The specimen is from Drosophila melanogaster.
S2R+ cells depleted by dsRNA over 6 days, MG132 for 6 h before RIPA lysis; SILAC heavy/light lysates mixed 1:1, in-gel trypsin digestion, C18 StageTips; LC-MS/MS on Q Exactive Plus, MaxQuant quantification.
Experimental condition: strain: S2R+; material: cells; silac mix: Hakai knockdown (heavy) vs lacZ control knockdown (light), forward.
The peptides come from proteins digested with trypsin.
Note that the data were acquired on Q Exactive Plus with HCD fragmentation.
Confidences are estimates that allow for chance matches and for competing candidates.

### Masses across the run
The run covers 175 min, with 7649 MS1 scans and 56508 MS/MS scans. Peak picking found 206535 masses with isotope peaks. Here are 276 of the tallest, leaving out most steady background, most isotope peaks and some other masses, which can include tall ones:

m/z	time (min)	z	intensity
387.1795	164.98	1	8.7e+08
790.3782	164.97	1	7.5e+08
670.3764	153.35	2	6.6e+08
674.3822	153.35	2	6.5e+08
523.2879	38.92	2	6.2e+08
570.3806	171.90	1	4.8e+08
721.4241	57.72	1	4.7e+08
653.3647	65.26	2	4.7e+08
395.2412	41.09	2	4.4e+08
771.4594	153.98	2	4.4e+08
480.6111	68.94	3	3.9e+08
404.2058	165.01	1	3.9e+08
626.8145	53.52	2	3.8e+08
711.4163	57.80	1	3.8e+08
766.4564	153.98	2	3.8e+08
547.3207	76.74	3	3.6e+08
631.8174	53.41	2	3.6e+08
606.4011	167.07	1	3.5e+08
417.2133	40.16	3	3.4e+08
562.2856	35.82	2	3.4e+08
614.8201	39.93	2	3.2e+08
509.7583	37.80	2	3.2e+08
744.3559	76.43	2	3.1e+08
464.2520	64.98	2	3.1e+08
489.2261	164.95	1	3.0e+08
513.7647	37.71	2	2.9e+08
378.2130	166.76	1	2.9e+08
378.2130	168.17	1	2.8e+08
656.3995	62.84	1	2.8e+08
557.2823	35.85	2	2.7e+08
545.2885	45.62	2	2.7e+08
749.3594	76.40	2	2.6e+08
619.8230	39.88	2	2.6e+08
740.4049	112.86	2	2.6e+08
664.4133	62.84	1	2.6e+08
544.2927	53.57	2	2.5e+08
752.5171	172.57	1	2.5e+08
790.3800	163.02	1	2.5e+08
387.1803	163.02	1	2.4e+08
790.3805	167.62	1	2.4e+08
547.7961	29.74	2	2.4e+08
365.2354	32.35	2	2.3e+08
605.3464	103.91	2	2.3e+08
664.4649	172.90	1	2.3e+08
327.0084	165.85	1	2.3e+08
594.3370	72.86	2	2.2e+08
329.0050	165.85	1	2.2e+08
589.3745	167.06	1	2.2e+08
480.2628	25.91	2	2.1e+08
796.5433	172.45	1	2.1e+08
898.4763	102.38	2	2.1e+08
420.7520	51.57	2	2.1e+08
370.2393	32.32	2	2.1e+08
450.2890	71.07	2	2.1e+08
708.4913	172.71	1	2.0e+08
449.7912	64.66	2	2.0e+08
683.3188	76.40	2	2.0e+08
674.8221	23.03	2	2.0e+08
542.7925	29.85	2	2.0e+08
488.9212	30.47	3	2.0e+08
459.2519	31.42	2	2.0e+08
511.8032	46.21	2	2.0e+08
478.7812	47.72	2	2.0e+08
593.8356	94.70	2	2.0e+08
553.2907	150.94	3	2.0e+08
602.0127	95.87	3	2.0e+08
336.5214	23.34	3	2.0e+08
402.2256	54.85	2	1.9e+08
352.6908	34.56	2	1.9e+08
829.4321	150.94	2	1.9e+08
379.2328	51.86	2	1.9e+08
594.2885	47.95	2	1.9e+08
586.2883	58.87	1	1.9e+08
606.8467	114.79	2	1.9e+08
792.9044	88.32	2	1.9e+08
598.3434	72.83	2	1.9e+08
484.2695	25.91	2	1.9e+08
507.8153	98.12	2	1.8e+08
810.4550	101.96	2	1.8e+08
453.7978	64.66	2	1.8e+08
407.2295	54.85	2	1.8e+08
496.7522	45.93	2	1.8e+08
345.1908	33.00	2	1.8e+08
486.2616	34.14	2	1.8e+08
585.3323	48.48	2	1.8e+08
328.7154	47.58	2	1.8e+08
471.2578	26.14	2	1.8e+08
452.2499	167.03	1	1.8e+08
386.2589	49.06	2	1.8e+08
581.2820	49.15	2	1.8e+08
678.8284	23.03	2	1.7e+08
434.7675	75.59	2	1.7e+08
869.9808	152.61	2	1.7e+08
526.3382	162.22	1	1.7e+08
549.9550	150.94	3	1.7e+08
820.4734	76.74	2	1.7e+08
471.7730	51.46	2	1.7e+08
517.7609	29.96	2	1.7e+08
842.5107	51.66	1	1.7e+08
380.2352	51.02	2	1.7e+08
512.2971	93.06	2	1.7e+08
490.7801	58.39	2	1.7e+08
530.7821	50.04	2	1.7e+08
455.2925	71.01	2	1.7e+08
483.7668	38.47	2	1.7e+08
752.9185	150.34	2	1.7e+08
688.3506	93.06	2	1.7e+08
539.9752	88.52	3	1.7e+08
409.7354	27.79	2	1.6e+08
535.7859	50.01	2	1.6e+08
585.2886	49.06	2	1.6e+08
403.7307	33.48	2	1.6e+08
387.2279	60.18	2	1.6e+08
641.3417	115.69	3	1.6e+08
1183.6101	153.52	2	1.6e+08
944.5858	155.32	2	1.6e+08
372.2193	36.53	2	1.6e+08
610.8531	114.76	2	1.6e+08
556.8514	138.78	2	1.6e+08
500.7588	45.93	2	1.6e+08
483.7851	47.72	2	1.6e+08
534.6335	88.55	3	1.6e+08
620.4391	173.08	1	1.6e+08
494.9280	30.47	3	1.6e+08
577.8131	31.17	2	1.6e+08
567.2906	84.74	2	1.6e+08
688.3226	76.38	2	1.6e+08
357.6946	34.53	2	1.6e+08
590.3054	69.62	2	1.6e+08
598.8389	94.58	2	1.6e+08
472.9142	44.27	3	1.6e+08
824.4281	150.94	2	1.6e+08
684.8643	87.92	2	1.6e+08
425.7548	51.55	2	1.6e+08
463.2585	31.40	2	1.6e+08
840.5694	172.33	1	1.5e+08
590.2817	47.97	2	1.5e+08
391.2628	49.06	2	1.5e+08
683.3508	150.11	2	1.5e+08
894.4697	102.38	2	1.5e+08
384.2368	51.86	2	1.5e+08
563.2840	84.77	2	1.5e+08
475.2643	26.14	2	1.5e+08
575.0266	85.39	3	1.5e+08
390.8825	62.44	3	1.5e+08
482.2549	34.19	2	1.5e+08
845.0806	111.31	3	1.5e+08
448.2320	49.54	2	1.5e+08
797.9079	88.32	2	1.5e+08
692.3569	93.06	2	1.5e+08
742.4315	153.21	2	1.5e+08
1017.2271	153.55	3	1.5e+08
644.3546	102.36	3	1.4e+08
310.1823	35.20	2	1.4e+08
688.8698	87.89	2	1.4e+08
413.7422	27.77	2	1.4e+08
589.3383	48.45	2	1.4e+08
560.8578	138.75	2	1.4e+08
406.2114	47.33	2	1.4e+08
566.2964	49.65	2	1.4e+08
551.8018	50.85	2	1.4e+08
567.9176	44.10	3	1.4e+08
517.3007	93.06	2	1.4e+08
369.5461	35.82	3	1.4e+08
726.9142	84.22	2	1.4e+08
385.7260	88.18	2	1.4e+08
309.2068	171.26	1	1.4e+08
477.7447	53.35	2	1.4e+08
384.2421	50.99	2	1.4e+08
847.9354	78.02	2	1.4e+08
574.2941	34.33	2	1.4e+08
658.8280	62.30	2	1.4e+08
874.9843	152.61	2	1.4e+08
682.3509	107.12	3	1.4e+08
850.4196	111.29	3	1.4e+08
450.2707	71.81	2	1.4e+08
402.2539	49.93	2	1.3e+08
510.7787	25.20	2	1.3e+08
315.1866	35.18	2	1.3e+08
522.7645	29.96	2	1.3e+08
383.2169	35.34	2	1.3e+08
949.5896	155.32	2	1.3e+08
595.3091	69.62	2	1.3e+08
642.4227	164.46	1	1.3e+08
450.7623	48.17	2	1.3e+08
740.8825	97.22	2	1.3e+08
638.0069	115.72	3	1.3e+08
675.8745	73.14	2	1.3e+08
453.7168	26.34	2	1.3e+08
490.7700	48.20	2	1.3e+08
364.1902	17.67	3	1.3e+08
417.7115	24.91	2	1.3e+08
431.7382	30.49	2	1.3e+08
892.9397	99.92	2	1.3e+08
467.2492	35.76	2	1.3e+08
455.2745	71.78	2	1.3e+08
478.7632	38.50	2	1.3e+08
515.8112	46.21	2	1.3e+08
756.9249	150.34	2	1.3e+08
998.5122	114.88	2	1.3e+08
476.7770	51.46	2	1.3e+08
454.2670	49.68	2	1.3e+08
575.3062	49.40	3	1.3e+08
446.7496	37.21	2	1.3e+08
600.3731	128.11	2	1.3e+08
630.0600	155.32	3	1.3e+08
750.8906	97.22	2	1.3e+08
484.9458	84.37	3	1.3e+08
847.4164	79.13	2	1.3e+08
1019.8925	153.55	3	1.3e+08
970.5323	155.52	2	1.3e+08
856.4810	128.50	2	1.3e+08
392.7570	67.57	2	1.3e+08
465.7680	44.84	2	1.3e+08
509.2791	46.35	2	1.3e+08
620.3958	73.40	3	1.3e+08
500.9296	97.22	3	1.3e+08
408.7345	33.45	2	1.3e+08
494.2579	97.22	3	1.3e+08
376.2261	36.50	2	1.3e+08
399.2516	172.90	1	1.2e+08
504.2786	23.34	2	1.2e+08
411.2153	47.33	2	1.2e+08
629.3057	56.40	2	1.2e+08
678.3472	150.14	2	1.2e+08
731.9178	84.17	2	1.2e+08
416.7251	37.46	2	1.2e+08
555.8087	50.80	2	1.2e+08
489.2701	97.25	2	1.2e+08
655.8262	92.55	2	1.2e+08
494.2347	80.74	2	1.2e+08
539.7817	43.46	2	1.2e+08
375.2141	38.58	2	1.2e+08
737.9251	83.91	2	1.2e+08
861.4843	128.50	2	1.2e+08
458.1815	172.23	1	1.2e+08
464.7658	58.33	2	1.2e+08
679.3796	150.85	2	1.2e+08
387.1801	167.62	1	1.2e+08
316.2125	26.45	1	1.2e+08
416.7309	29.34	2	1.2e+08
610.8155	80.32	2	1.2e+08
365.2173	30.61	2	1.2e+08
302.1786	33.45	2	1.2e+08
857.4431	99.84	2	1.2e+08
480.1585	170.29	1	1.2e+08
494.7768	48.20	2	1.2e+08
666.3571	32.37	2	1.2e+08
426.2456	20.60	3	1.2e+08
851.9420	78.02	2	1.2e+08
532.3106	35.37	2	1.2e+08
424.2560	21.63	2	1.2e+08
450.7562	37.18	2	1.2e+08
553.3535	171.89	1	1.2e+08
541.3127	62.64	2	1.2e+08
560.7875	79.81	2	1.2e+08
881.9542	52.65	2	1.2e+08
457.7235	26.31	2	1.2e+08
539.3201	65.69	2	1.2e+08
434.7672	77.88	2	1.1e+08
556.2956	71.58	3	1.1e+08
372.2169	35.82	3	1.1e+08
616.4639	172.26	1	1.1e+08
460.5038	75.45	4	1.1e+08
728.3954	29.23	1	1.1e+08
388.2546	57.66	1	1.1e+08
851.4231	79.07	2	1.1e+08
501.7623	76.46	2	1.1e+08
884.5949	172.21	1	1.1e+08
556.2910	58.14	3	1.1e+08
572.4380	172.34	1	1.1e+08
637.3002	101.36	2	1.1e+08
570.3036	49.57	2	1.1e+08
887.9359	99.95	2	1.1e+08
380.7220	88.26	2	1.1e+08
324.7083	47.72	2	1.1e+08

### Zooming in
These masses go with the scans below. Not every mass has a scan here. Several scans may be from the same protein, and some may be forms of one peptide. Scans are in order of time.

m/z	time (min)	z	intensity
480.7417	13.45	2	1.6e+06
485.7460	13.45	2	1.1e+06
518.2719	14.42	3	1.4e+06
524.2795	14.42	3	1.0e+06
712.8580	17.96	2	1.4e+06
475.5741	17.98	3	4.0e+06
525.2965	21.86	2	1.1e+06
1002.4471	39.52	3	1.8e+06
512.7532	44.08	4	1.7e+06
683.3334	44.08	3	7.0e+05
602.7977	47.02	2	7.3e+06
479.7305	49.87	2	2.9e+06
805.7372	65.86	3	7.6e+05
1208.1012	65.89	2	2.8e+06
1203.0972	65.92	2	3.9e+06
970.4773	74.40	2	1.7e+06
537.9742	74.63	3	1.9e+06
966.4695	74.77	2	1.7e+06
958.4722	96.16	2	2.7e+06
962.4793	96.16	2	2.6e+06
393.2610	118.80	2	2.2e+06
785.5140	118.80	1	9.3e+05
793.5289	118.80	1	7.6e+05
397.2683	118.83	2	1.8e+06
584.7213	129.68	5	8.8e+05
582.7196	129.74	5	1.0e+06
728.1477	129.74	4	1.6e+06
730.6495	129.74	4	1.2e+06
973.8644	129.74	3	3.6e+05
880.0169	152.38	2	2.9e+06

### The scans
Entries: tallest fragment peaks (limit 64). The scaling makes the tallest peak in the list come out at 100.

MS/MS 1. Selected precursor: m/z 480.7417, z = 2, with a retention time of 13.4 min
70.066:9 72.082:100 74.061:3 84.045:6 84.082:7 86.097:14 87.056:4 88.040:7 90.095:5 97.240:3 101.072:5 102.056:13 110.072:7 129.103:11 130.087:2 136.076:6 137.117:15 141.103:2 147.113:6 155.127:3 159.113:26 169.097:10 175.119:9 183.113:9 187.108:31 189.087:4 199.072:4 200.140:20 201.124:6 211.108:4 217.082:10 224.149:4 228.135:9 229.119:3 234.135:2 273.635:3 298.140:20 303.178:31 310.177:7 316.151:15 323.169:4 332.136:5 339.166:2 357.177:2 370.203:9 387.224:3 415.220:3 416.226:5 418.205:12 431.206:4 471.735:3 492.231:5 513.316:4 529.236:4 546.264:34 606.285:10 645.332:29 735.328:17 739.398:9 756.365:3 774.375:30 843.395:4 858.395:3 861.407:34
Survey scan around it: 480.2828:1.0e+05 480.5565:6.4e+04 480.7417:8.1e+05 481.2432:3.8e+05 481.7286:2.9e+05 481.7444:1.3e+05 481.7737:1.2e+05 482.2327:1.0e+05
Putative IDs:
  VSEVQDQR: 0.99
Source protein: choline-phosphate cytidylyltransferase (Pcyt1, Q7K4C7)
Matched peaks: 72.08 = imm. V; 84.05 = imm. E-H2O; 88.04 = imm. D; 101.07 = imm. Q; 102.06 = imm. E; 159.11 = a2; 169.10 = b2-H2O; 175.12 = y1; 187.11 = b2; 189.09 = int(SE-CO); 199.07 = int(SE-H2O); 200.14 = int(VQ-CO); 201.12 = int(EV-CO); 211.11 = int(EV-H2O); 217.08 = int(SE); 228.14 = int(VQ); 229.12 = int(EV); 273.64 = y4^2; 298.14 = b3-H2O; 303.18 = y2; 316.15 = b3; 323.17 = y5^2; 339.17 = int(EVQ-H2O); 357.18 = int(EVQ); 387.22 = a4; 415.22 = b4; 418.21 = y3; 431.21 = y7^2; 471.74 = parent-H2O^2; 529.24 = y4-NH3; 546.26 = y4; 645.33 = y5; 756.37 = y6-H2O; 774.38 = y6; 843.40 = y7-H2O; 861.41 = y7

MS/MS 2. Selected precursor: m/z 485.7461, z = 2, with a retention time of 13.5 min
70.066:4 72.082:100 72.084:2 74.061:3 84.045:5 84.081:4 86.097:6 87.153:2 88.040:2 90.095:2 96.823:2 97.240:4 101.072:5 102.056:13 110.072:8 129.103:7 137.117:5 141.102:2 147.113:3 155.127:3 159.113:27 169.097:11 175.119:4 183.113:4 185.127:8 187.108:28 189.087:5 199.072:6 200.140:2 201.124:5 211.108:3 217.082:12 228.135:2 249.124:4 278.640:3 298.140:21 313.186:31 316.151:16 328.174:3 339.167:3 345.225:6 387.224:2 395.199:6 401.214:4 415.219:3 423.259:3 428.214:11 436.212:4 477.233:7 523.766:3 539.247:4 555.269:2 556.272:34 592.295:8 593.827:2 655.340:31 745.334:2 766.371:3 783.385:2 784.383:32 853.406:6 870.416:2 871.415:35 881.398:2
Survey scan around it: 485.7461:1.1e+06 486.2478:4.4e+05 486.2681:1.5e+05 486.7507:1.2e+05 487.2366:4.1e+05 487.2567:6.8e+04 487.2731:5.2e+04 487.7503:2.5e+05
Relative to scan 1, this peptide measures about 10.01 Da heavier. Shared peaks include scan 1's b2, b3 and b4. Shifted by that mass, divided by the ion's charge: scan 1's y1 to 185.13, y2 to 313.19, y3 to 428.21, y4 to 556.27, y4^2 to 278.64.
Putative IDs:
  VSEVQDQR(+10): 0.99
Source protein: choline-phosphate cytidylyltransferase (Pcyt1, Q7K4C7)
Matched peaks: 72.08 = imm. V; 84.05 = imm. E-H2O; 88.04 = imm. D; 101.07 = imm. Q; 102.06 = imm. E; 159.11 = a2; 169.10 = b2-H2O; 185.13 = y1; 187.11 = b2; 189.09 = int(SE-CO); 199.07 = int(SE-H2O); 200.14 = int(VQ-CO); 217.08 = int(SE); 228.14 = int(VQ); 278.64 = y4^2; 298.14 = b3-H2O; 313.19 = y2; 316.15 = b3; 328.17 = y5^2; 387.22 = a4; 415.22 = b4; 428.21 = y3; 436.21 = y7^2; 477.23 = parent-NH3^2; 539.25 = y4-NH3; 556.27 = y4; 655.34 = y5; 766.37 = y6-H2O; 784.38 = y6; 853.41 = y7-H2O; 871.42 = y7

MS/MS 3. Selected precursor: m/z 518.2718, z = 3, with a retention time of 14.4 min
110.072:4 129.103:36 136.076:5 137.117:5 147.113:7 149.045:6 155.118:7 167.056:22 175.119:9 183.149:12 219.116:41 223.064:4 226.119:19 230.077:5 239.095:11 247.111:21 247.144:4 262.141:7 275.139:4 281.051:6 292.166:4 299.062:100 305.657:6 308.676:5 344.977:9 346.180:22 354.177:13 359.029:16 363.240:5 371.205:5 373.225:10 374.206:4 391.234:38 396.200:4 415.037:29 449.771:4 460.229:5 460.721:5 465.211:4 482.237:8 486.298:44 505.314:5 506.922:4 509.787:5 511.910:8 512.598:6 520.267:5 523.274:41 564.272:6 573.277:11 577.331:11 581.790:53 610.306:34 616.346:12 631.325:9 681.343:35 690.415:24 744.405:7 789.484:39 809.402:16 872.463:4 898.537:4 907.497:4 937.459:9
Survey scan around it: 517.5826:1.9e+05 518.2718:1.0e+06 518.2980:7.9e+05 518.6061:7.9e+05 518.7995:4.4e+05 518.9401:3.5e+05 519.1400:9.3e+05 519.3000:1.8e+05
Putative IDs:
  KYVPQQQASPNHR: 0.99
Source protein: choline-phosphate cytidylyltransferase (Pcyt1, Q7K4C7)
Matched peaks: 110.07 = imm. H; 136.08 = imm. Y; 175.12 = y1; 262.14 = y4^2; 275.14 = b2-NH3; 292.17 = b2; 305.66 = y5^2; 308.68 = b5^2; 354.18 = int(PQQ); 363.24 = a3; 373.23 = b3-H2O; 374.21 = b3-NH3; 391.23 = b3; 396.20 = y7-H2O^2; 460.23 = y8-H2O^2; 460.72 = y8-NH3^2; 482.24 = int(PQQQ); 512.60 = parent-NH3^3; 523.27 = y4; 573.28 = y10-NH3^2; 581.79 = y10^2; 610.31 = y5; 616.35 = b5; 631.33 = y11^2; 681.34 = y6; 744.41 = b6; 809.40 = y7; 872.46 = b7; 937.46 = y8

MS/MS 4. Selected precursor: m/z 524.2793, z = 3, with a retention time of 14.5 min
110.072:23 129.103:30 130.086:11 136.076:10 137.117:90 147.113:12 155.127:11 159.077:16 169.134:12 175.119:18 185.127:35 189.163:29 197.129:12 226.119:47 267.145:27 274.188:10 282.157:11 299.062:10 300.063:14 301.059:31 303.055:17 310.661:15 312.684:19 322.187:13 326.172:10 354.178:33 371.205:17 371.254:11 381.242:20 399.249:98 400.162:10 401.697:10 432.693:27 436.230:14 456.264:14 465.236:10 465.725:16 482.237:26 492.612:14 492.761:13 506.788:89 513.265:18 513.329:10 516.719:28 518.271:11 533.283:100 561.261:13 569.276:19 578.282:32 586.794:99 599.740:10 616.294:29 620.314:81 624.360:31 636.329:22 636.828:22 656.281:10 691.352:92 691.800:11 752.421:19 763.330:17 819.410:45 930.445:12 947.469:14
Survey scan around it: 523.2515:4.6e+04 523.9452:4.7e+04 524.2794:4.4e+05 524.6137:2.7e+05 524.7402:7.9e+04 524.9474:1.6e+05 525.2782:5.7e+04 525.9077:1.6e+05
Putative IDs:
  K(+8)YVPQQQASPNHR(+10): 0.99
Source protein: choline-phosphate cytidylyltransferase (Pcyt1, Q7K4C7)
Matched peaks: 110.07 = imm. H; 136.08 = imm. Y; 159.08 = int(AS); 169.13 = int(VP-CO); 185.13 = y1; 197.13 = int(VP); 226.12 = int(PQ); 267.15 = y4^2; 310.66 = y5^2; 312.68 = b5^2; 322.19 = y2; 354.18 = int(PQQ); 371.25 = a3; 381.24 = b3-H2O; 399.25 = b3; 401.70 = y7-NH3^2; 436.23 = y3; 465.24 = y8-H2O^2; 465.73 = y8-NH3^2; 482.24 = int(PQQQ); 518.27 = parent-H2O^3; 533.28 = y4; 578.28 = y10-NH3^2; 586.79 = y10^2; 620.31 = y5; 624.36 = b5; 636.33 = y11^2; 636.83 = y11^2 13C; 691.35 = y6; 752.42 = b6; 819.41 = y7; 930.45 = y8-NH3; 947.47 = y8

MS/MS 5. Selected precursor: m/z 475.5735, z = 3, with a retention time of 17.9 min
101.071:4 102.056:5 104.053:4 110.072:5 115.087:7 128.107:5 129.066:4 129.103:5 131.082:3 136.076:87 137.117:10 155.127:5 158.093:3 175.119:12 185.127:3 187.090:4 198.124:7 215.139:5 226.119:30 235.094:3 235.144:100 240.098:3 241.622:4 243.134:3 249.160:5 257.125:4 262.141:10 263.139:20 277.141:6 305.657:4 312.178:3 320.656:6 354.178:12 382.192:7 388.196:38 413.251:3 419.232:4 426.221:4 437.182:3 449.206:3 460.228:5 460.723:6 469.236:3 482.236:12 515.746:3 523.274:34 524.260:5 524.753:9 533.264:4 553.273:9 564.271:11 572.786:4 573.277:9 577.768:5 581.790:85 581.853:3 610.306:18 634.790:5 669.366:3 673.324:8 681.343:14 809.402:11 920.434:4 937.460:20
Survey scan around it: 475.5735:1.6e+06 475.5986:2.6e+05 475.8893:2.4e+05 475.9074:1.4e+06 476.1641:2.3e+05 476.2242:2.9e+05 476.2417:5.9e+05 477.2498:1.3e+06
Against scan 3, the neutral mass is about 128.09 Da lighter. Recurring here: scan 3's y4, y4^2, y5, y5^2, y6, y7, y8 and y10^2. Moved by the same mass: that scan's b3 to 263.14 (b2 here).
Putative IDs:
  YVPQQQASPNHR: 0.99
Source protein: choline-phosphate cytidylyltransferase (Pcyt1, Q7K4C7)
Matched peaks: 101.07 = imm. Q; 110.07 = imm. H; 136.08 = imm. Y; 158.09 = y1-NH3; 175.12 = y1; 198.12 = int(PQ-CO); 226.12 = int(PQ); 235.14 = a2; 257.13 = int(QQ); 262.14 = y4^2; 263.14 = b2; 305.66 = y5^2; 312.18 = y2; 354.18 = int(PQQ); 388.20 = y10^3; 426.22 = y3; 460.23 = y8-H2O^2; 460.72 = y8-NH3^2; 469.24 = y8^2; 482.24 = int(PQQQ); 523.27 = y4; 524.26 = y9-H2O^2; 524.75 = y9-NH3^2; 533.26 = y9^2; 553.27 = int(PQQQA); 572.79 = y10-H2O^2; 573.28 = y10-NH3^2; 581.79 = y10^2; 610.31 = y5; 681.34 = y6; 809.40 = y7; 920.43 = y8-NH3; 937.46 = y8

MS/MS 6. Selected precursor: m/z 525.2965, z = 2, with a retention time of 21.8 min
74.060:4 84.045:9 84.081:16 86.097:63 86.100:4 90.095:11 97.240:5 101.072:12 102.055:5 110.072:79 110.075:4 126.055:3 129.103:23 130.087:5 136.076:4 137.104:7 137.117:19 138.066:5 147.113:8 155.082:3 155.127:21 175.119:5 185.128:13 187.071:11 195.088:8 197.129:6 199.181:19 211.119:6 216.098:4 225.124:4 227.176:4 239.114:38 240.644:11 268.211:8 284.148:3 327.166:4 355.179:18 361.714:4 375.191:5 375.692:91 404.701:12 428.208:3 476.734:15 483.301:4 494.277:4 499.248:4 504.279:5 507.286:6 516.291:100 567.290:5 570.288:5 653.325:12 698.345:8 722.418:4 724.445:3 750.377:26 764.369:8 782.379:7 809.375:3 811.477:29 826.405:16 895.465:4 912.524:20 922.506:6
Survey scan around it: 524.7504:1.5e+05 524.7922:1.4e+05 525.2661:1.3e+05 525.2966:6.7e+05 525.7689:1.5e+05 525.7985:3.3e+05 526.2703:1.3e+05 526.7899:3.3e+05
Putative IDs:
  HTSGALSQIK(+8): 0.99
Source protein: Toys are us (trus, Q9VG62)
Matched peaks: 74.06 = imm. T; 84.05 = imm. Q-NH3; 86.10 = imm. L/I; 101.07 = imm. Q; 110.07 = imm. H; 137.12 = y1-H2O; 155.13 = y1; 185.13 = int(AL); 211.12 = a2; 216.10 = int(SQ); 239.11 = b2; 268.21 = y2; 284.15 = b6^2; 483.30 = y4; 516.29 = parent-H2O^2; 567.29 = b6; 724.45 = y7; 764.37 = b8-H2O; 782.38 = b8; 811.48 = y8; 895.47 = b9; 912.52 = y9

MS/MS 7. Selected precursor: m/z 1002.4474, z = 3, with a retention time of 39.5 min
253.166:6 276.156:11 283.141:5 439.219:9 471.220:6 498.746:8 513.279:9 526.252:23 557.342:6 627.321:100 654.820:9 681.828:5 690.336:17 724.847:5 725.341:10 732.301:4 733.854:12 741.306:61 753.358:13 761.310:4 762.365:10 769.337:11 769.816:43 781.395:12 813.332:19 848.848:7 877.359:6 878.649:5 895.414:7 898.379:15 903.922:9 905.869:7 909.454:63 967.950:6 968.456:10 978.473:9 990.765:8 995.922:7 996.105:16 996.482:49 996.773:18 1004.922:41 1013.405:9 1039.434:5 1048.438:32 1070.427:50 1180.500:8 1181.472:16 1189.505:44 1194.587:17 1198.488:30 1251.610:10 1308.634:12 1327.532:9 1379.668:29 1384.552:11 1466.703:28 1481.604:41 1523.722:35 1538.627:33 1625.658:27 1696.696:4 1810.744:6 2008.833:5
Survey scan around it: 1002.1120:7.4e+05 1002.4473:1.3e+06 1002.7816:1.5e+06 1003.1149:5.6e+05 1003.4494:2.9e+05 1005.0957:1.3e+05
Putative IDs:
  LRDQNPGQSPTGGASGPGEQGDENESYEK as its M+1 isotope: 0.99
Source protein: Toys are us (trus, Q9VG62)
Matched peaks: 253.17 = b2-NH3; 276.16 = y2; 283.14 = int(PGQ); 439.22 = y3; 471.22 = int(PTGGAS); 498.75 = b9^2; 513.28 = b4; 526.25 = y4; 627.32 = b5; 654.82 = b13^2; 681.83 = b14-NH3^2; 690.34 = b14^2; 724.85 = b15-H2O^2; 725.34 = b15-NH3^2; 732.30 = y13-H2O^2; 733.85 = b15^2; 741.31 = y13^2; 753.36 = b16-H2O^2; 761.31 = y14-NH3^2; 762.37 = b16^2; 769.34 = y6; 769.82 = y14^2; 781.40 = b7; 813.33 = y15^2; 848.85 = y16^2; 877.36 = y17^2; 895.41 = b19-NH3^2; 898.38 = y7; 903.92 = b19^2; 905.87 = y18^2; 909.45 = b8; 967.95 = b20^2; 968.46 = b20^2 13C; 978.47 = b9-H2O; 995.92 = y20-H2O^2; 996.11 = parent-H2O^3; 996.48 = b9; 1004.92 = y20^2; 1013.41 = y8; 1039.43 = y21-H2O^2; 1048.44 = y21^2; 1070.43 = y9; 1180.50 = y24-H2O^2; 1189.51 = y24^2; 1194.59 = b11; 1198.49 = y10; 1251.61 = b12; 1308.63 = b13; 1327.53 = y11; 1379.67 = b14; 1384.55 = y12; 1466.70 = b15; 1481.60 = y13; 1523.72 = b16; 1538.63 = y14; 1625.66 = y15; 1696.70 = y16; 1810.74 = y18; 2008.83 = y20

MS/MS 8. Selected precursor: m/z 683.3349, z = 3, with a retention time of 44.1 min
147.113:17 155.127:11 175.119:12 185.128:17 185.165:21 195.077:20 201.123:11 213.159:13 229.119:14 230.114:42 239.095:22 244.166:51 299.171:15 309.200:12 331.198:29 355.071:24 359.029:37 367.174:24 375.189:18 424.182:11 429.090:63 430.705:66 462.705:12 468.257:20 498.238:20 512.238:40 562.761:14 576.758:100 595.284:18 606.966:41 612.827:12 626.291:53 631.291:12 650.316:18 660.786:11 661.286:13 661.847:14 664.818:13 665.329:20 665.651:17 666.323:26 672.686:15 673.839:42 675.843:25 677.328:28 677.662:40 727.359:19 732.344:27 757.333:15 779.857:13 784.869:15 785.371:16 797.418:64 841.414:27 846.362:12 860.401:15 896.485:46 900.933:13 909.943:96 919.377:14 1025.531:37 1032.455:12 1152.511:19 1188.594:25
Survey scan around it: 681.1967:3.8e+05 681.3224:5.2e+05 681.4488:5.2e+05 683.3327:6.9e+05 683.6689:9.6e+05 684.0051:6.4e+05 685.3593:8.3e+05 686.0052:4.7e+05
Putative IDs:
  TQHLDHQYEVISEHSPK: 0.99
Source protein: Toys are us (trus, Q9VG62)
Matched peaks: 147.11 = y1; 185.17 = int(VI-CO); 201.12 = int(IS); 213.16 = int(VI); 229.12 = int(LD); 230.11 = b2; 244.17 = y2; 331.20 = y3; 367.17 = b3; 430.71 = b7^2; 468.26 = y4; 512.24 = b8^2; 576.76 = b9^2; 595.28 = b5; 606.97 = y15^3; 626.29 = b10^2; 650.32 = y11-NH3^2; 666.32 = y6-H2O; 677.33 = parent-H2O^3; 677.66 = parent-NH3^3; 727.36 = y12^2; 732.34 = b6; 784.87 = y13^2; 785.37 = y13^2 13C; 797.42 = y7; 841.41 = y14^2; 860.40 = b7; 896.49 = y8; 900.93 = y15-H2O^2; 909.94 = y15^2; 1025.53 = y9; 1152.51 = b9; 1188.59 = y10

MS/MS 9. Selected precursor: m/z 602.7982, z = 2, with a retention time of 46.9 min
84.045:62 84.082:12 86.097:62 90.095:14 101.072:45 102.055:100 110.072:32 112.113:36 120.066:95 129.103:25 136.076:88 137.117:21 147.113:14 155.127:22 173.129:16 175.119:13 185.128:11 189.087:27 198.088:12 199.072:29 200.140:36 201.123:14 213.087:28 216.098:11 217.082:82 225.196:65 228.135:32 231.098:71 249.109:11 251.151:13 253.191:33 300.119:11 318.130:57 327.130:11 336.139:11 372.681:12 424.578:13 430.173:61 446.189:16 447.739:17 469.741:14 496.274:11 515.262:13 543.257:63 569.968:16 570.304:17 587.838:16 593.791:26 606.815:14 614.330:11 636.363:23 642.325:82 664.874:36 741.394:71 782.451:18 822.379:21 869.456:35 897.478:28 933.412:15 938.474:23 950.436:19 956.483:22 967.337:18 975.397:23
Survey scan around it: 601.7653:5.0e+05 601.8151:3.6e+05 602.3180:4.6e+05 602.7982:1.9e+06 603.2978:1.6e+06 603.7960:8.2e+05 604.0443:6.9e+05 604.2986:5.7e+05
Putative IDs:
  YEHIVVQSET: 0.99
Source protein: Toys are us (trus, Q9VG62)
Matched peaks: 84.05 = imm. E-H2O; 86.10 = imm. L/I; 101.07 = imm. Q; 102.06 = y1-H2O; 110.07 = imm. H; 120.07 = y1; 136.08 = imm. Y; 189.09 = int(SE-CO); 198.09 = int(QS-H2O); 199.07 = int(SE-H2O); 200.14 = int(VQ-CO); 216.10 = int(QS); 217.08 = int(SE); 228.14 = int(VQ); 231.10 = y2-H2O; 249.11 = y2; 251.15 = int(HI); 318.13 = y3-H2O; 336.14 = y3; 430.17 = b3; 446.19 = y4-H2O; 447.74 = y8-H2O^2; 469.74 = b8-H2O^2; 515.26 = a4; 543.26 = b4; 593.79 = parent-H2O^2; 614.33 = a5; 642.33 = b5; 741.39 = b6; 869.46 = b7; 938.47 = b8-H2O; 956.48 = b8

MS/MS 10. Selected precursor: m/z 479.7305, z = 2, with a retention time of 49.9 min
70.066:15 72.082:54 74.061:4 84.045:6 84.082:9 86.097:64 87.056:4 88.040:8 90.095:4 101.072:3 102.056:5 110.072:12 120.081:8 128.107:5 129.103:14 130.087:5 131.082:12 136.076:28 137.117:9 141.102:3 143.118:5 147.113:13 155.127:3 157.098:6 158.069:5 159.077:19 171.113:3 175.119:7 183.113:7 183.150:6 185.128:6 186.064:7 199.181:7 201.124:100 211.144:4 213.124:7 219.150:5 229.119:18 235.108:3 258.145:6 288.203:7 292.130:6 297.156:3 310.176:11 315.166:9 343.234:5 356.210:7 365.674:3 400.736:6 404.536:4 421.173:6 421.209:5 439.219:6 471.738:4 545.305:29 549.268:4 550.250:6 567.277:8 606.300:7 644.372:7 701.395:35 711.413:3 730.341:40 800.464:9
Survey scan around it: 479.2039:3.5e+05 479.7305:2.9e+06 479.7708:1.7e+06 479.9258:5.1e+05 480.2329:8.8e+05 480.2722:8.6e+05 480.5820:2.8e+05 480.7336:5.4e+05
Putative IDs:
  DLYQEYK: 0.85
Source protein: Toys are us (trus, Q9VG62)
Matched peaks: 84.05 = imm. E-H2O; 84.08 = imm. K-NH3; 86.10 = imm. L/I; 88.04 = a1; 101.07 = imm. Q; 102.06 = imm. E; 129.10 = y1-H2O; 130.09 = y1-NH3; 136.08 = imm. Y; 147.11 = y1; 201.12 = a2; 229.12 = b2; 292.13 = int(YQ); 310.18 = y2; 365.67 = y5^2; 421.17 = int(YQE); 421.21 = y3-H2O; 439.22 = y3; 549.27 = y4-H2O; 550.25 = y4-NH3; 567.28 = y4; 730.34 = y5

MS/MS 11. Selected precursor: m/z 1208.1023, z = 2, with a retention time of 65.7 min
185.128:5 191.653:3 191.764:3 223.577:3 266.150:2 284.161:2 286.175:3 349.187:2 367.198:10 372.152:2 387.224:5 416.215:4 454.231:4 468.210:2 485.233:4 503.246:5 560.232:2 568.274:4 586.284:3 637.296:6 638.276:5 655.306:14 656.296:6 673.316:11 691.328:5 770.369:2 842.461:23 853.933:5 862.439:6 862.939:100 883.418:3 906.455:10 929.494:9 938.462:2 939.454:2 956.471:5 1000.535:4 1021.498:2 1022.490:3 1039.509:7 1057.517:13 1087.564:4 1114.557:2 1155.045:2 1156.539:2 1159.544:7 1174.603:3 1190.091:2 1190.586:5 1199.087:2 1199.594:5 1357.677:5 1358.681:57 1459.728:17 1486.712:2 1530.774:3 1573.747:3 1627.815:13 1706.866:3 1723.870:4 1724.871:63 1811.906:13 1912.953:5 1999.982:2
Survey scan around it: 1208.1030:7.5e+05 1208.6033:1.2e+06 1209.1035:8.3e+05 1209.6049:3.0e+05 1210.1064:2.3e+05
Putative IDs:
  STINSTSPPATPSSSASPGSTLTTR(+10): 0.99
Source protein: choline-phosphate cytidylyltransferase (Pcyt1, Q7K4C7)
Matched peaks: 185.13 = y1; 266.15 = int(PPA); 284.16 = b3-H2O; 286.18 = y2; 367.20 = int(PPAT); 387.22 = y3; 416.22 = b4; 454.23 = int(PATPS); 485.23 = b5-H2O; 503.25 = b5; 586.28 = b6-H2O; 673.32 = b7-H2O; 691.33 = b7; 770.37 = b8-H2O; 842.46 = y8; 853.93 = y18-H2O^2; 862.94 = y18^2; 906.46 = y19^2; 929.49 = y9; 938.46 = b10-H2O; 956.47 = b10; 1000.54 = y10; 1039.51 = b11-H2O; 1057.52 = b11; 1087.56 = y11; 1174.60 = y12; 1199.09 = parent-H2O^2; 1199.59 = parent-NH3^2; 1358.68 = y14; 1459.73 = y15; 1486.71 = b16; 1530.77 = y16; 1573.75 = b17; 1627.82 = y17; 1706.87 = y18-H2O; 1724.87 = y18; 1811.91 = y19; 1912.95 = y20; 1999.98 = y21

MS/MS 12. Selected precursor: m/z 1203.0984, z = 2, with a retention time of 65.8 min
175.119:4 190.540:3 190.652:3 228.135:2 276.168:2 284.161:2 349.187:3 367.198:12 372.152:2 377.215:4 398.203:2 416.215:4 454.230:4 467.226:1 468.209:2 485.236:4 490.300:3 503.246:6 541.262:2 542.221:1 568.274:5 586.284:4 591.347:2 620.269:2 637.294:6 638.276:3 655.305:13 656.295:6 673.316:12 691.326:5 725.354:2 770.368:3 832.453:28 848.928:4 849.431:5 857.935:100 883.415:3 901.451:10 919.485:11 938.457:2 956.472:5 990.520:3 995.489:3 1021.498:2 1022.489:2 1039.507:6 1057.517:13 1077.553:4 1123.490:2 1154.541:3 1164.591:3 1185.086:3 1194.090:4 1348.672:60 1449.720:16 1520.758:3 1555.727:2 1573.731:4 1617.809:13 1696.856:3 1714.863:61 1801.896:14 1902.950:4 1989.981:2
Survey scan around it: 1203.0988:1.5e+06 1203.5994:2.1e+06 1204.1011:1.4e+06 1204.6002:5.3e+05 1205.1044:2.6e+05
Compared with scan 11, the neutral mass is about 10.01 Da lighter. Shared peaks include that scan's b4, b5, b7, b10, b11 and b17. Shifted by that mass: scan 11's y1 to 175.12, y2 to 276.17, y3 to 377.22, y8 to 832.45, y9 to 919.49.
Putative IDs:
  STINSTSPPATPSSSASPGSTLTTR: 0.99
Source protein: choline-phosphate cytidylyltransferase (Pcyt1, Q7K4C7)
Matched peaks: 175.12 = y1; 228.14 = int(IN); 276.17 = y2; 284.16 = b3-H2O; 367.20 = int(PPAT); 377.22 = y3; 398.20 = b4-H2O; 416.22 = b4; 454.23 = int(PATPS); 485.24 = b5-H2O; 490.30 = y4; 503.25 = b5; 541.26 = int(PATPSS); 586.28 = b6-H2O; 591.35 = y5; 673.32 = b7-H2O; 691.33 = b7; 770.37 = b8-H2O; 832.45 = y8; 848.93 = y18-H2O^2; 849.43 = y18-H2O^2 13C; 857.94 = y18^2; 901.45 = y19^2; 919.49 = y9; 938.46 = b10-H2O; 956.47 = b10; 990.52 = y10; 995.49 = y21^2; 1039.51 = b11-H2O; 1057.52 = b11; 1077.55 = y11; 1164.59 = y12; 1194.09 = parent-H2O^2; 1348.67 = y14; 1449.72 = y15; 1520.76 = y16; 1555.73 = b17-H2O; 1573.73 = b17; 1617.81 = y17; 1696.86 = y18-H2O; 1714.86 = y18; 1801.90 = y19; 1902.95 = y20; 1989.98 = y21

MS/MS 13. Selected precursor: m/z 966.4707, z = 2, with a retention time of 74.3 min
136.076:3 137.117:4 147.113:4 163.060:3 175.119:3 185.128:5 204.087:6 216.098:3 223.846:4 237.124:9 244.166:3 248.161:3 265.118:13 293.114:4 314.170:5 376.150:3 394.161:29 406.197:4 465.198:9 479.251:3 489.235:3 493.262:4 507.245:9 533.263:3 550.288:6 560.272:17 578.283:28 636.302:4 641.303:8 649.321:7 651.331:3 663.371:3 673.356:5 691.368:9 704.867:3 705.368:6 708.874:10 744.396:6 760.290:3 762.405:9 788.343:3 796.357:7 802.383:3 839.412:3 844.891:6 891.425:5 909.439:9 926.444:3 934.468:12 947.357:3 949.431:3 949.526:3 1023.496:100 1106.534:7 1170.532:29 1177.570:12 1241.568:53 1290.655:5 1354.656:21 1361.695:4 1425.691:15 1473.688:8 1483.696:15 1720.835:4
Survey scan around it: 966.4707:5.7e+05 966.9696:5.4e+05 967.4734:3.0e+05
Putative IDs:
  TYEIAIAM(ox)PSSTASSSATK: 0.99
Source protein: choline-phosphate cytidylyltransferase (Pcyt1, Q7K4C7)
Matched peaks: 136.08 = imm. Y; 147.11 = y1; 185.13 = int(IA); 237.12 = a2; 248.16 = y2; 265.12 = b2; 293.11 = int(YE); 314.17 = int(EIA); 376.15 = b3-H2O; 394.16 = b3; 406.20 = int(YEI); 479.25 = a4; 489.24 = b4-H2O; 493.26 = y5; 507.25 = b4; 550.29 = a5; 560.27 = b5-H2O; 578.28 = b5; 651.33 = y7; 663.37 = a6; 673.36 = b6-H2O; 691.37 = b6; 744.40 = b7-H2O; 762.41 = b7; 839.41 = y9; 891.43 = b8-H2O; 909.44 = b8; 926.44 = y10; 934.47 = parent-CH4SO^2; 1023.50 = y11; 1106.53 = y12-CH4SO; 1170.53 = y12; 1177.57 = y13-CH4SO; 1241.57 = y13; 1290.66 = y14-CH4SO; 1354.66 = y14; 1361.70 = y15-CH4SO; 1425.69 = y15

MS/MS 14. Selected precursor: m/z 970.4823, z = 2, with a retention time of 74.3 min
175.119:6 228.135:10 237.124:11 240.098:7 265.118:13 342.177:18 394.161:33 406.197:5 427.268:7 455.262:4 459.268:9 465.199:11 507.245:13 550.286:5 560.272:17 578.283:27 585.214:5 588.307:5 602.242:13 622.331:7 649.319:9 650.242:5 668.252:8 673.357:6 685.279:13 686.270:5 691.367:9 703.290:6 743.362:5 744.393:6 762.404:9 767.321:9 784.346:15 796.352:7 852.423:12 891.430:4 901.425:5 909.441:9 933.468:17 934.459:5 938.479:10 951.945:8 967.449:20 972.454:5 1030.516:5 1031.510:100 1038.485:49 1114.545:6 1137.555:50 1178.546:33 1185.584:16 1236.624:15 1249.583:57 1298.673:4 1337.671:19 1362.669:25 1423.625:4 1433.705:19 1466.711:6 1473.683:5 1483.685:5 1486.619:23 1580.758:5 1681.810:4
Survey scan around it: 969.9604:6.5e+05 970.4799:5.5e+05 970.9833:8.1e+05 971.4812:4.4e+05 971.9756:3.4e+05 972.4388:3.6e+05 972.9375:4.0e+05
Against scan 13, this peptide measures about 8.02 Da heavier. The peaks in common include that scan's b2, b3, b4, b5, b6, b7 and b8. Shifted by that mass: that scan's y10 to 934.46, y11 to 1031.51, y12 to 1178.55, y13 to 1249.58, y14 to 1362.67.
Putative IDs:
  TYEIAIAM(ox)PSSTASSSATK(+8): 0.90
Source protein: choline-phosphate cytidylyltransferase (Pcyt1, Q7K4C7)
Matched peaks: 237.12 = a2; 265.12 = b2; 394.16 = b3; 406.20 = int(YEI); 507.25 = b4; 550.29 = a5; 560.27 = b5-H2O; 578.28 = b5; 588.31 = y6; 673.36 = b6-H2O; 691.37 = b6; 743.36 = y8-NH3; 744.39 = b7-H2O; 762.40 = b7; 891.43 = b8-H2O; 909.44 = b8; 934.46 = y10; 938.48 = parent-CH4SO^2; 1031.51 = y11; 1114.55 = y12-CH4SO; 1178.55 = y12; 1185.58 = y13-CH4SO; 1249.58 = y13; 1298.67 = y14-CH4SO; 1362.67 = y14; 1433.71 = y15

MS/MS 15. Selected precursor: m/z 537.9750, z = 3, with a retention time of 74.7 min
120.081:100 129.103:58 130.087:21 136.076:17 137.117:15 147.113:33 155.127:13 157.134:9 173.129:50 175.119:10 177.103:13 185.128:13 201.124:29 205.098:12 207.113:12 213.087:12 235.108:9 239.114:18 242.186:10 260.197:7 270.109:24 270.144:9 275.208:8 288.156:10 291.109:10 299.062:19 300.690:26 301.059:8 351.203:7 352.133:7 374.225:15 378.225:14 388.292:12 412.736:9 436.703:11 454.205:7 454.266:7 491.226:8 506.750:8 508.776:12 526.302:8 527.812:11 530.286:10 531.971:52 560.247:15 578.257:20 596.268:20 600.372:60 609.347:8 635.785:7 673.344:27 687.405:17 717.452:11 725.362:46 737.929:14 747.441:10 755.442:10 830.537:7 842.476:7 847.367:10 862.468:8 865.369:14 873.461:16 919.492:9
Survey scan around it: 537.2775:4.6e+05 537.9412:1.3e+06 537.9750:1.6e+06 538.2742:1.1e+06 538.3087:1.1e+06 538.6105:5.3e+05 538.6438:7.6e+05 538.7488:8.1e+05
Relative to scan 6, the neutral mass is about 562.32 Da heavier. Recurring here: scan 6's b2. Shifted by that mass: scan 6's y1 to 717.45 (y6 here), y2 to 830.54 (y7 here).
Putative IDs:
  HTSGALSQIKDLTLK: 0.99
Source protein: Toys are us (trus, Q9VG62)
Matched peaks: 129.10 = y1-H2O; 130.09 = y1-NH3; 147.11 = y1; 239.11 = b2; 242.19 = y2-H2O; 260.20 = y2; 454.21 = b5; 531.97 = parent-H2O^3; 687.41 = y13^2; 717.45 = y6; 737.93 = y14^2; 830.54 = y7

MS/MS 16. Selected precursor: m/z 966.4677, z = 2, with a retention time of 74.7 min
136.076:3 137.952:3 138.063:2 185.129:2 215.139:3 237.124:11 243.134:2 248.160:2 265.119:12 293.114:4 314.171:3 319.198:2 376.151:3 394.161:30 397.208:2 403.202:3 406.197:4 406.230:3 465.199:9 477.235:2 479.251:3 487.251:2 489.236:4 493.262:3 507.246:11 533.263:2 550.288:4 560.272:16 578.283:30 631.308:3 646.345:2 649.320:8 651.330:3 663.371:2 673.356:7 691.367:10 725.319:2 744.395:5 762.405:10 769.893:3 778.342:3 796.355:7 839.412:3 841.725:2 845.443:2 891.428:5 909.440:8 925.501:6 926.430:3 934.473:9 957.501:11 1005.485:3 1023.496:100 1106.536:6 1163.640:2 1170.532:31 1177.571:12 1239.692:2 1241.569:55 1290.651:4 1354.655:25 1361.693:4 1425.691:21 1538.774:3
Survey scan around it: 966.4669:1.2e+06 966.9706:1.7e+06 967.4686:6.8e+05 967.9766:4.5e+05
The same precursor as scan 13 and at about the same time. The peaks in common include scan 13's y5, y7, y9, y11, y12, y13, y14 and y15.
Putative IDs:
  TYEIAIAM(ox)PSSTASSSATK: 0.99
Source protein: choline-phosphate cytidylyltransferase (Pcyt1, Q7K4C7)
Matched peaks: 136.08 = imm. Y; 185.13 = int(IA); 215.14 = int(EI-CO); 237.12 = a2; 243.13 = int(EI); 248.16 = y2; 265.12 = b2; 293.11 = int(YE); 314.17 = int(EIA); 319.20 = y3; 376.15 = b3-H2O; 394.16 = b3; 403.20 = int(AIAM(ox)); 406.20 = int(YEI); 406.23 = y4; 477.24 = int(YEIA); 479.25 = a4; 489.24 = b4-H2O; 493.26 = y5; 507.25 = b4; 550.29 = a5; 560.27 = b5-H2O; 578.28 = b5; 651.33 = y7; 663.37 = a6; 673.36 = b6-H2O; 691.37 = b6; 744.40 = b7-H2O; 762.41 = b7; 769.89 = y16^2; 839.41 = y9; 845.44 = b8-CH4SO; 891.43 = b8-H2O; 909.44 = b8; 934.47 = parent-CH4SO^2; 1005.49 = y11-H2O; 1023.50 = y11; 1106.54 = y12-CH4SO; 1170.53 = y12; 1177.57 = y13-CH4SO; 1241.57 = y13; 1290.65 = y14-CH4SO; 1354.66 = y14; 1361.69 = y15-CH4SO; 1425.69 = y15; 1538.77 = y16

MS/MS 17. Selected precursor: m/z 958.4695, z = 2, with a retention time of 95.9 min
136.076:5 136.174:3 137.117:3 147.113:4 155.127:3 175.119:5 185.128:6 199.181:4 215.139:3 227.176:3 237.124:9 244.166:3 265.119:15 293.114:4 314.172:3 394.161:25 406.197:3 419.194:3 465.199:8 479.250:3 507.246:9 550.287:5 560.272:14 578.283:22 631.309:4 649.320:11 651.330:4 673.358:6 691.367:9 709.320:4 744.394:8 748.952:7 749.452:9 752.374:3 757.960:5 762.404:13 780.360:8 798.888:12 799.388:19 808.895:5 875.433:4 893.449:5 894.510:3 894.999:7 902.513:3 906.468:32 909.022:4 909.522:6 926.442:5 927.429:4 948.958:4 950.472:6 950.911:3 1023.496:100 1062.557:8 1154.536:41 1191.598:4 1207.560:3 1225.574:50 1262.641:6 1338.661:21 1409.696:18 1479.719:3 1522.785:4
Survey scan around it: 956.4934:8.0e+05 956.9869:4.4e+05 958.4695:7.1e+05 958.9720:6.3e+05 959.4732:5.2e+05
Compared with scan 16, the neutral mass is about 16.00 Da lighter. Recurring here: scan 16's b2, b3, b4, b5, b6, b7, y7 and y11. Moved by the same mass: that scan's b8 to 893.45, y12 to 1154.54, y13 to 1225.57, y14 to 1338.66, y15 to 1409.70.
Putative IDs:
  TYEIAIAMPSSTASSSATK: 0.99
Source protein: choline-phosphate cytidylyltransferase (Pcyt1, Q7K4C7)
Matched peaks: 136.08 = imm. Y; 147.11 = y1; 185.13 = int(IA); 237.12 = a2; 265.12 = b2; 293.11 = int(YE); 314.17 = int(EIA); 394.16 = b3; 406.20 = int(YEI); 479.25 = a4; 507.25 = b4; 550.29 = a5; 560.27 = b5-H2O; 578.28 = b5; 651.33 = y7; 673.36 = b6-H2O; 691.37 = b6; 744.39 = b7-H2O; 752.37 = y8; 762.40 = b7; 875.43 = b8-H2O; 893.45 = b8; 926.44 = y10; 1023.50 = y11; 1154.54 = y12; 1207.56 = y13-H2O; 1225.57 = y13; 1338.66 = y14; 1409.70 = y15; 1522.79 = y16

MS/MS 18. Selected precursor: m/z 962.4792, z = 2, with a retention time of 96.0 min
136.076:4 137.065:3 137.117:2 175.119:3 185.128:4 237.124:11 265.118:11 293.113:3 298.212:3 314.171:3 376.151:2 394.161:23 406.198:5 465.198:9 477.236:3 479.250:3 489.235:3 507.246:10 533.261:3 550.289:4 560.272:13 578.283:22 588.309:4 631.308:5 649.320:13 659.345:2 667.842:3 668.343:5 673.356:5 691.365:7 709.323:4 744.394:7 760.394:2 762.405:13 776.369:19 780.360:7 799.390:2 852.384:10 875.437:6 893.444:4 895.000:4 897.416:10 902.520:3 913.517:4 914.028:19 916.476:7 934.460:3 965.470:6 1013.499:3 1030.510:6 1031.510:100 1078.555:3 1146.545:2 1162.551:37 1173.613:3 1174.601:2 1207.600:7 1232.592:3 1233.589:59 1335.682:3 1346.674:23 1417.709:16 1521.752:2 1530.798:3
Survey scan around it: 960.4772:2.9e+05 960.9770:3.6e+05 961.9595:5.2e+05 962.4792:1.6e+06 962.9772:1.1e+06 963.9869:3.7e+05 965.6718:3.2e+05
Compared with scan 17, this peptide measures about 8.02 Da heavier. Shared peaks include scan 17's b2, b3, b4, b5, b6, b7 and b8. Moved by the same mass: scan 17's y7 to 659.35, y8 to 760.39, y10 to 934.46, y11 to 1031.51, y12 to 1162.55.
Putative IDs:
  TYEIAIAMPSSTASSSATK(+8): 0.99
Source protein: choline-phosphate cytidylyltransferase (Pcyt1, Q7K4C7)
Matched peaks: 136.08 = imm. Y; 137.12 = y1-H2O; 185.13 = int(IA); 237.12 = a2; 265.12 = b2; 293.11 = int(YE); 298.21 = int(IAI); 314.17 = int(EIA); 376.15 = b3-H2O; 394.16 = b3; 406.20 = int(YEI); 477.24 = int(YEIA); 479.25 = a4; 489.24 = b4-H2O; 507.25 = b4; 550.29 = a5; 560.27 = b5-H2O; 578.28 = b5; 588.31 = y6; 659.35 = y7; 673.36 = b6-H2O; 691.37 = b6; 744.39 = b7-H2O; 760.39 = y8; 762.41 = b7; 875.44 = b8-H2O; 893.44 = b8; 934.46 = y10; 1013.50 = y11-H2O; 1031.51 = y11; 1146.55 = b11-H2O; 1162.55 = y12; 1233.59 = y13; 1346.67 = y14; 1417.71 = y15; 1530.80 = y16

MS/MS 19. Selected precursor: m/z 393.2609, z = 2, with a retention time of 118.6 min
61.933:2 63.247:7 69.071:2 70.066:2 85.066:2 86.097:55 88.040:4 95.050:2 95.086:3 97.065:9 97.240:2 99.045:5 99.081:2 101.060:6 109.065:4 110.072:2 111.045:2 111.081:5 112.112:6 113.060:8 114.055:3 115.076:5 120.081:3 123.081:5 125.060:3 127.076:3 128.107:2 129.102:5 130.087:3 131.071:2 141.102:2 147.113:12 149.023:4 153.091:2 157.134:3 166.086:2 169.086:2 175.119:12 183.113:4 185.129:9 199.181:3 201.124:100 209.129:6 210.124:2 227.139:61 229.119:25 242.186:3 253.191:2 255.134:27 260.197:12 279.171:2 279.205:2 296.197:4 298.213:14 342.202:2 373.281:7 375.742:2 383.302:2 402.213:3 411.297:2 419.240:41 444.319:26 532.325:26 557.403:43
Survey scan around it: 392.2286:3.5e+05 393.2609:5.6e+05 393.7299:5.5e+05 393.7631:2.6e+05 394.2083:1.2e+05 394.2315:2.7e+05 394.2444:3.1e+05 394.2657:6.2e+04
Putative IDs:
  DLIALLK: 0.95
Source protein: Toys are us (trus, Q9VG62)
Matched peaks: 86.10 = imm. L/I; 88.04 = a1; 129.10 = y1-H2O; 130.09 = y1-NH3; 147.11 = y1; 157.13 = int(IA-CO); 185.13 = int(IA); 201.12 = a2; 229.12 = b2; 242.19 = y2-H2O; 260.20 = y2; 279.21 = y5^2; 298.21 = int(LIA); 342.20 = b3; 373.28 = y3; 411.30 = int(LIAL); 444.32 = y4; 557.40 = y5

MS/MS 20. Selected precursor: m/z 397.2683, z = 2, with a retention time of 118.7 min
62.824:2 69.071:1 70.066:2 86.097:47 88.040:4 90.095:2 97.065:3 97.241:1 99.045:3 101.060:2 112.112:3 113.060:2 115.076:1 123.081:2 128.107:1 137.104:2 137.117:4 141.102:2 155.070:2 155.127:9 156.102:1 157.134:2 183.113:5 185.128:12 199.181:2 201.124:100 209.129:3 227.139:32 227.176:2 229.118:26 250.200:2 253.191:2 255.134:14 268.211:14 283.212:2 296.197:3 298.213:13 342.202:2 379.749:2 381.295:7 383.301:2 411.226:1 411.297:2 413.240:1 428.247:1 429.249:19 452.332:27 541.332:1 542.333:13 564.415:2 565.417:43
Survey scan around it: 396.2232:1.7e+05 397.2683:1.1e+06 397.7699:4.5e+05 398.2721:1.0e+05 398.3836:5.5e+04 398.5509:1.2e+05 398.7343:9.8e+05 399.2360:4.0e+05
Relative to scan 19, this peptide measures about 8.01 Da heavier. The peaks in common include that scan's b2 and b3. Moved by the same mass: scan 19's y1 to 155.13, y2 to 268.21, y3 to 381.30, y4 to 452.33, y5 to 565.42.
Putative IDs:
  DLIALLK(+8): 0.98
Source protein: Toys are us (trus, Q9VG62)
Matched peaks: 86.10 = imm. L/I; 88.04 = a1; 137.12 = y1-H2O; 155.13 = y1; 157.13 = int(IA-CO); 185.13 = int(IA); 199.18 = int(LI-CO); 201.12 = a2; 227.18 = int(LI); 229.12 = b2; 250.20 = y2-H2O; 268.21 = y2; 283.21 = y5^2; 298.21 = int(LIA); 342.20 = b3; 381.30 = y3; 411.30 = int(LIAL); 413.24 = b4; 452.33 = y4; 565.42 = y5

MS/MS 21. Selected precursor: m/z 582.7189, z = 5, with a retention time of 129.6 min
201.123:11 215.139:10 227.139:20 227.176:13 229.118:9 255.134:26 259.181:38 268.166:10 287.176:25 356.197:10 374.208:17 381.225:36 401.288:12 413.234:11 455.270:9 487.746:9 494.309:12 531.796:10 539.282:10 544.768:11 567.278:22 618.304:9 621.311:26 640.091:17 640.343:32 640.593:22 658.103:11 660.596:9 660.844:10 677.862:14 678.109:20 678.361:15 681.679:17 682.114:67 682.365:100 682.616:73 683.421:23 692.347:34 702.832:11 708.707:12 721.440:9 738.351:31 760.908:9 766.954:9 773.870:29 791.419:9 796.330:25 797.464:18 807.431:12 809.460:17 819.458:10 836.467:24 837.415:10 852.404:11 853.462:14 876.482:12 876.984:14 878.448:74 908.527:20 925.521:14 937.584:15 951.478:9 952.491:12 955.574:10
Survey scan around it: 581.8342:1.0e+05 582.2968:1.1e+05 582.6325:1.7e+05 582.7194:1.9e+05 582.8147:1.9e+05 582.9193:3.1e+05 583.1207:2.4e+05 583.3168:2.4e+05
Putative IDs:
  ALPAHGDLVFHNFITTIHQNPGQLLR: 0.90
Source protein: Toys are us (trus, Q9VG62)
Matched peaks: 401.29 = y3; 531.80 = y9^2; 683.42 = y6; 797.46 = y7; 807.43 = y21^3; 819.46 = y14^2; 876.48 = y15^2; 876.98 = y15^2 13C; 925.52 = y8

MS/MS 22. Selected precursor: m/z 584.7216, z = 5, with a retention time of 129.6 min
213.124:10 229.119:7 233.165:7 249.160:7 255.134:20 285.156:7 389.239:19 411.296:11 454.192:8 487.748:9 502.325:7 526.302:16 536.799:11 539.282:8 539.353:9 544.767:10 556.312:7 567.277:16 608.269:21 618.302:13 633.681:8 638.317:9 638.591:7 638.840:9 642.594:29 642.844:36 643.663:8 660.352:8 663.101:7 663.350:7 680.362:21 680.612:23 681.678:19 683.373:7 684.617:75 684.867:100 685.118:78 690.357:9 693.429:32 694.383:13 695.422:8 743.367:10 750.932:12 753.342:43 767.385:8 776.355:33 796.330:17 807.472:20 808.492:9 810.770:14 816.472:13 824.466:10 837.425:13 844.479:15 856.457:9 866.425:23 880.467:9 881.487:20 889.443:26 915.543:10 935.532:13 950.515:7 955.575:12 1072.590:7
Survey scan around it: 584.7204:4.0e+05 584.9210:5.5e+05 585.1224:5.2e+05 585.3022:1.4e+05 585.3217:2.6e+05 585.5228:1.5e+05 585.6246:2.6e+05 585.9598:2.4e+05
Compared with scan 21, this peptide measures about 10.01 Da heavier. Moved by the same mass, divided by the ion's charge: scan 21's y3 to 411.30, y6 to 693.43, y7 to 807.47, y8 to 935.53, y9^2 to 536.80.
Putative IDs:
  ALPAHGDLVFHNFITTIHQNPGQLLR(+10): 0.99
Source protein: Toys are us (trus, Q9VG62)
Matched peaks: 411.30 = y3; 536.80 = y9^2; 539.35 = y4; 633.68 = y16^3; 693.43 = y6; 694.38 = y12^2; 750.93 = y13^2; 807.47 = y7; 810.77 = y21^3; 824.47 = y14^2; 856.46 = y22^3; 881.49 = y15^2; 935.53 = y8; 1072.59 = y9

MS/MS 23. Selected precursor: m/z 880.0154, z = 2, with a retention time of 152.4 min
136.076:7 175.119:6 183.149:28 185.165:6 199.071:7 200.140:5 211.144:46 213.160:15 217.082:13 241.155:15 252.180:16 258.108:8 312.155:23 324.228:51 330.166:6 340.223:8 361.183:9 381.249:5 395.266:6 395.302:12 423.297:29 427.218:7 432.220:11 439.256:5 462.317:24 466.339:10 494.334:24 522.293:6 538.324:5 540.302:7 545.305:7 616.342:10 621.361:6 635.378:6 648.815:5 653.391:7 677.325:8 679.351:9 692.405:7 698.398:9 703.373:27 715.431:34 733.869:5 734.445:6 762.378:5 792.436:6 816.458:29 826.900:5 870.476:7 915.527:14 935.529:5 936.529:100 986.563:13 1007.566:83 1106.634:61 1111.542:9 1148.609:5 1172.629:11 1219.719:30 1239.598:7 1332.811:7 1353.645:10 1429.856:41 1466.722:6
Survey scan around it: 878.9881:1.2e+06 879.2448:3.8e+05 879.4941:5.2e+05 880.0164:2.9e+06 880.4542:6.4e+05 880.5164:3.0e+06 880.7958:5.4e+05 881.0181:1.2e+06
Putative IDs:
  DTIPLLVAPFTEPLPK(+8): 0.99
Source protein: Toys are us (trus, Q9VG62)
Matched peaks: 183.15 = int(IP-CO); 185.17 = int(LV-CO); 199.07 = b2-H2O; 211.14 = int(IP); 213.16 = int(LV); 217.08 = b2; 252.18 = y2; 312.16 = b3-H2O; 324.23 = int(IPL); 330.17 = b3; 381.25 = int(LVAP); 423.30 = int(PLLV); 427.22 = b4; 462.32 = y4; 494.33 = int(PLLVA); 522.29 = b5-H2O; 540.30 = b5; 545.31 = y10-NH3^2; 635.38 = b6-H2O; 653.39 = b6; 692.41 = y6; 715.43 = y13^2; 734.45 = b7-H2O; 936.53 = y8; 1007.57 = y9; 1106.63 = y10; 1219.72 = y11; 1332.81 = y12; 1429.86 = y13

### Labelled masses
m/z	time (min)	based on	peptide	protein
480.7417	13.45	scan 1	VSEVQDQR	Pcyt1
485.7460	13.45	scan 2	VSEVQDQR(+10)	Pcyt1
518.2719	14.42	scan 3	KYVPQQQASPNHR	Pcyt1
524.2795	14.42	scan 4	K(+8)YVPQQQASPNHR(+10)	Pcyt1
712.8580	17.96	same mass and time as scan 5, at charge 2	YVPQQQASPNHR	Pcyt1
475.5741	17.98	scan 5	YVPQQQASPNHR	Pcyt1
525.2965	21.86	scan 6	HTSGALSQIK(+8)	trus
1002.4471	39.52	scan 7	LRDQNPGQSPTGGASGPGEQGDENESYEK as its M+1 isotope	trus
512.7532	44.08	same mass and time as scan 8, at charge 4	TQHLDHQYEVISEHSPK	trus
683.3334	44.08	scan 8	TQHLDHQYEVISEHSPK	trus
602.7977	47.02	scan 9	YEHIVVQSET	trus
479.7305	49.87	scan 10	DLYQEYK	trus
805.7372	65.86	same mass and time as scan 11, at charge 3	STINSTSPPATPSSSASPGSTLTTR(+10)	Pcyt1
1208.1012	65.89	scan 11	STINSTSPPATPSSSASPGSTLTTR(+10)	Pcyt1
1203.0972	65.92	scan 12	STINSTSPPATPSSSASPGSTLTTR	Pcyt1
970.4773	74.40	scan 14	TYEIAIAM(ox)PSSTASSSATK(+8)	Pcyt1
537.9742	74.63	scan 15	HTSGALSQIKDLTLK	trus
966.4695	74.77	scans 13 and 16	TYEIAIAM(ox)PSSTASSSATK	Pcyt1
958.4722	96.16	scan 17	TYEIAIAMPSSTASSSATK	Pcyt1
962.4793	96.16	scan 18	TYEIAIAMPSSTASSSATK(+8)	Pcyt1
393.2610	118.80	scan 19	DLIALLK	trus
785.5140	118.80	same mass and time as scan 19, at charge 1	DLIALLK	trus
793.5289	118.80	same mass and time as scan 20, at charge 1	DLIALLK(+8)	trus
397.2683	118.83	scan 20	DLIALLK(+8)	trus
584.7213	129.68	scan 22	ALPAHGDLVFHNFITTIHQNPGQLLR(+10)	trus
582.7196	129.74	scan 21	ALPAHGDLVFHNFITTIHQNPGQLLR	trus
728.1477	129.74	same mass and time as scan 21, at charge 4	ALPAHGDLVFHNFITTIHQNPGQLLR	trus
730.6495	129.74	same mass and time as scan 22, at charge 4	ALPAHGDLVFHNFITTIHQNPGQLLR(+10)	trus
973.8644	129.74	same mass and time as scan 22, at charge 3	ALPAHGDLVFHNFITTIHQNPGQLLR(+10)	trus
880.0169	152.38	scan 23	DTIPLLVAPFTEPLPK(+8)	trus

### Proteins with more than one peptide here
- Scans 1, 2, 3, 4, 5, 11, 12, 13, 14, 16, 17 and 18: 5 peptides of choline-phosphate cytidylyltransferase (Pcyt1, Q7K4C7). These scans cover residues 10-34, 37-63 and 135-147 of its 526 residues.
- Scans 6, 7, 8, 9, 10, 15, 19, 20, 21, 22 and 23: 9 peptides of Toys are us (trus, Q9VG62). These scans cover residues 96-112, 288-309, 340-401, 405-420 and 476-485 of its 485 residues.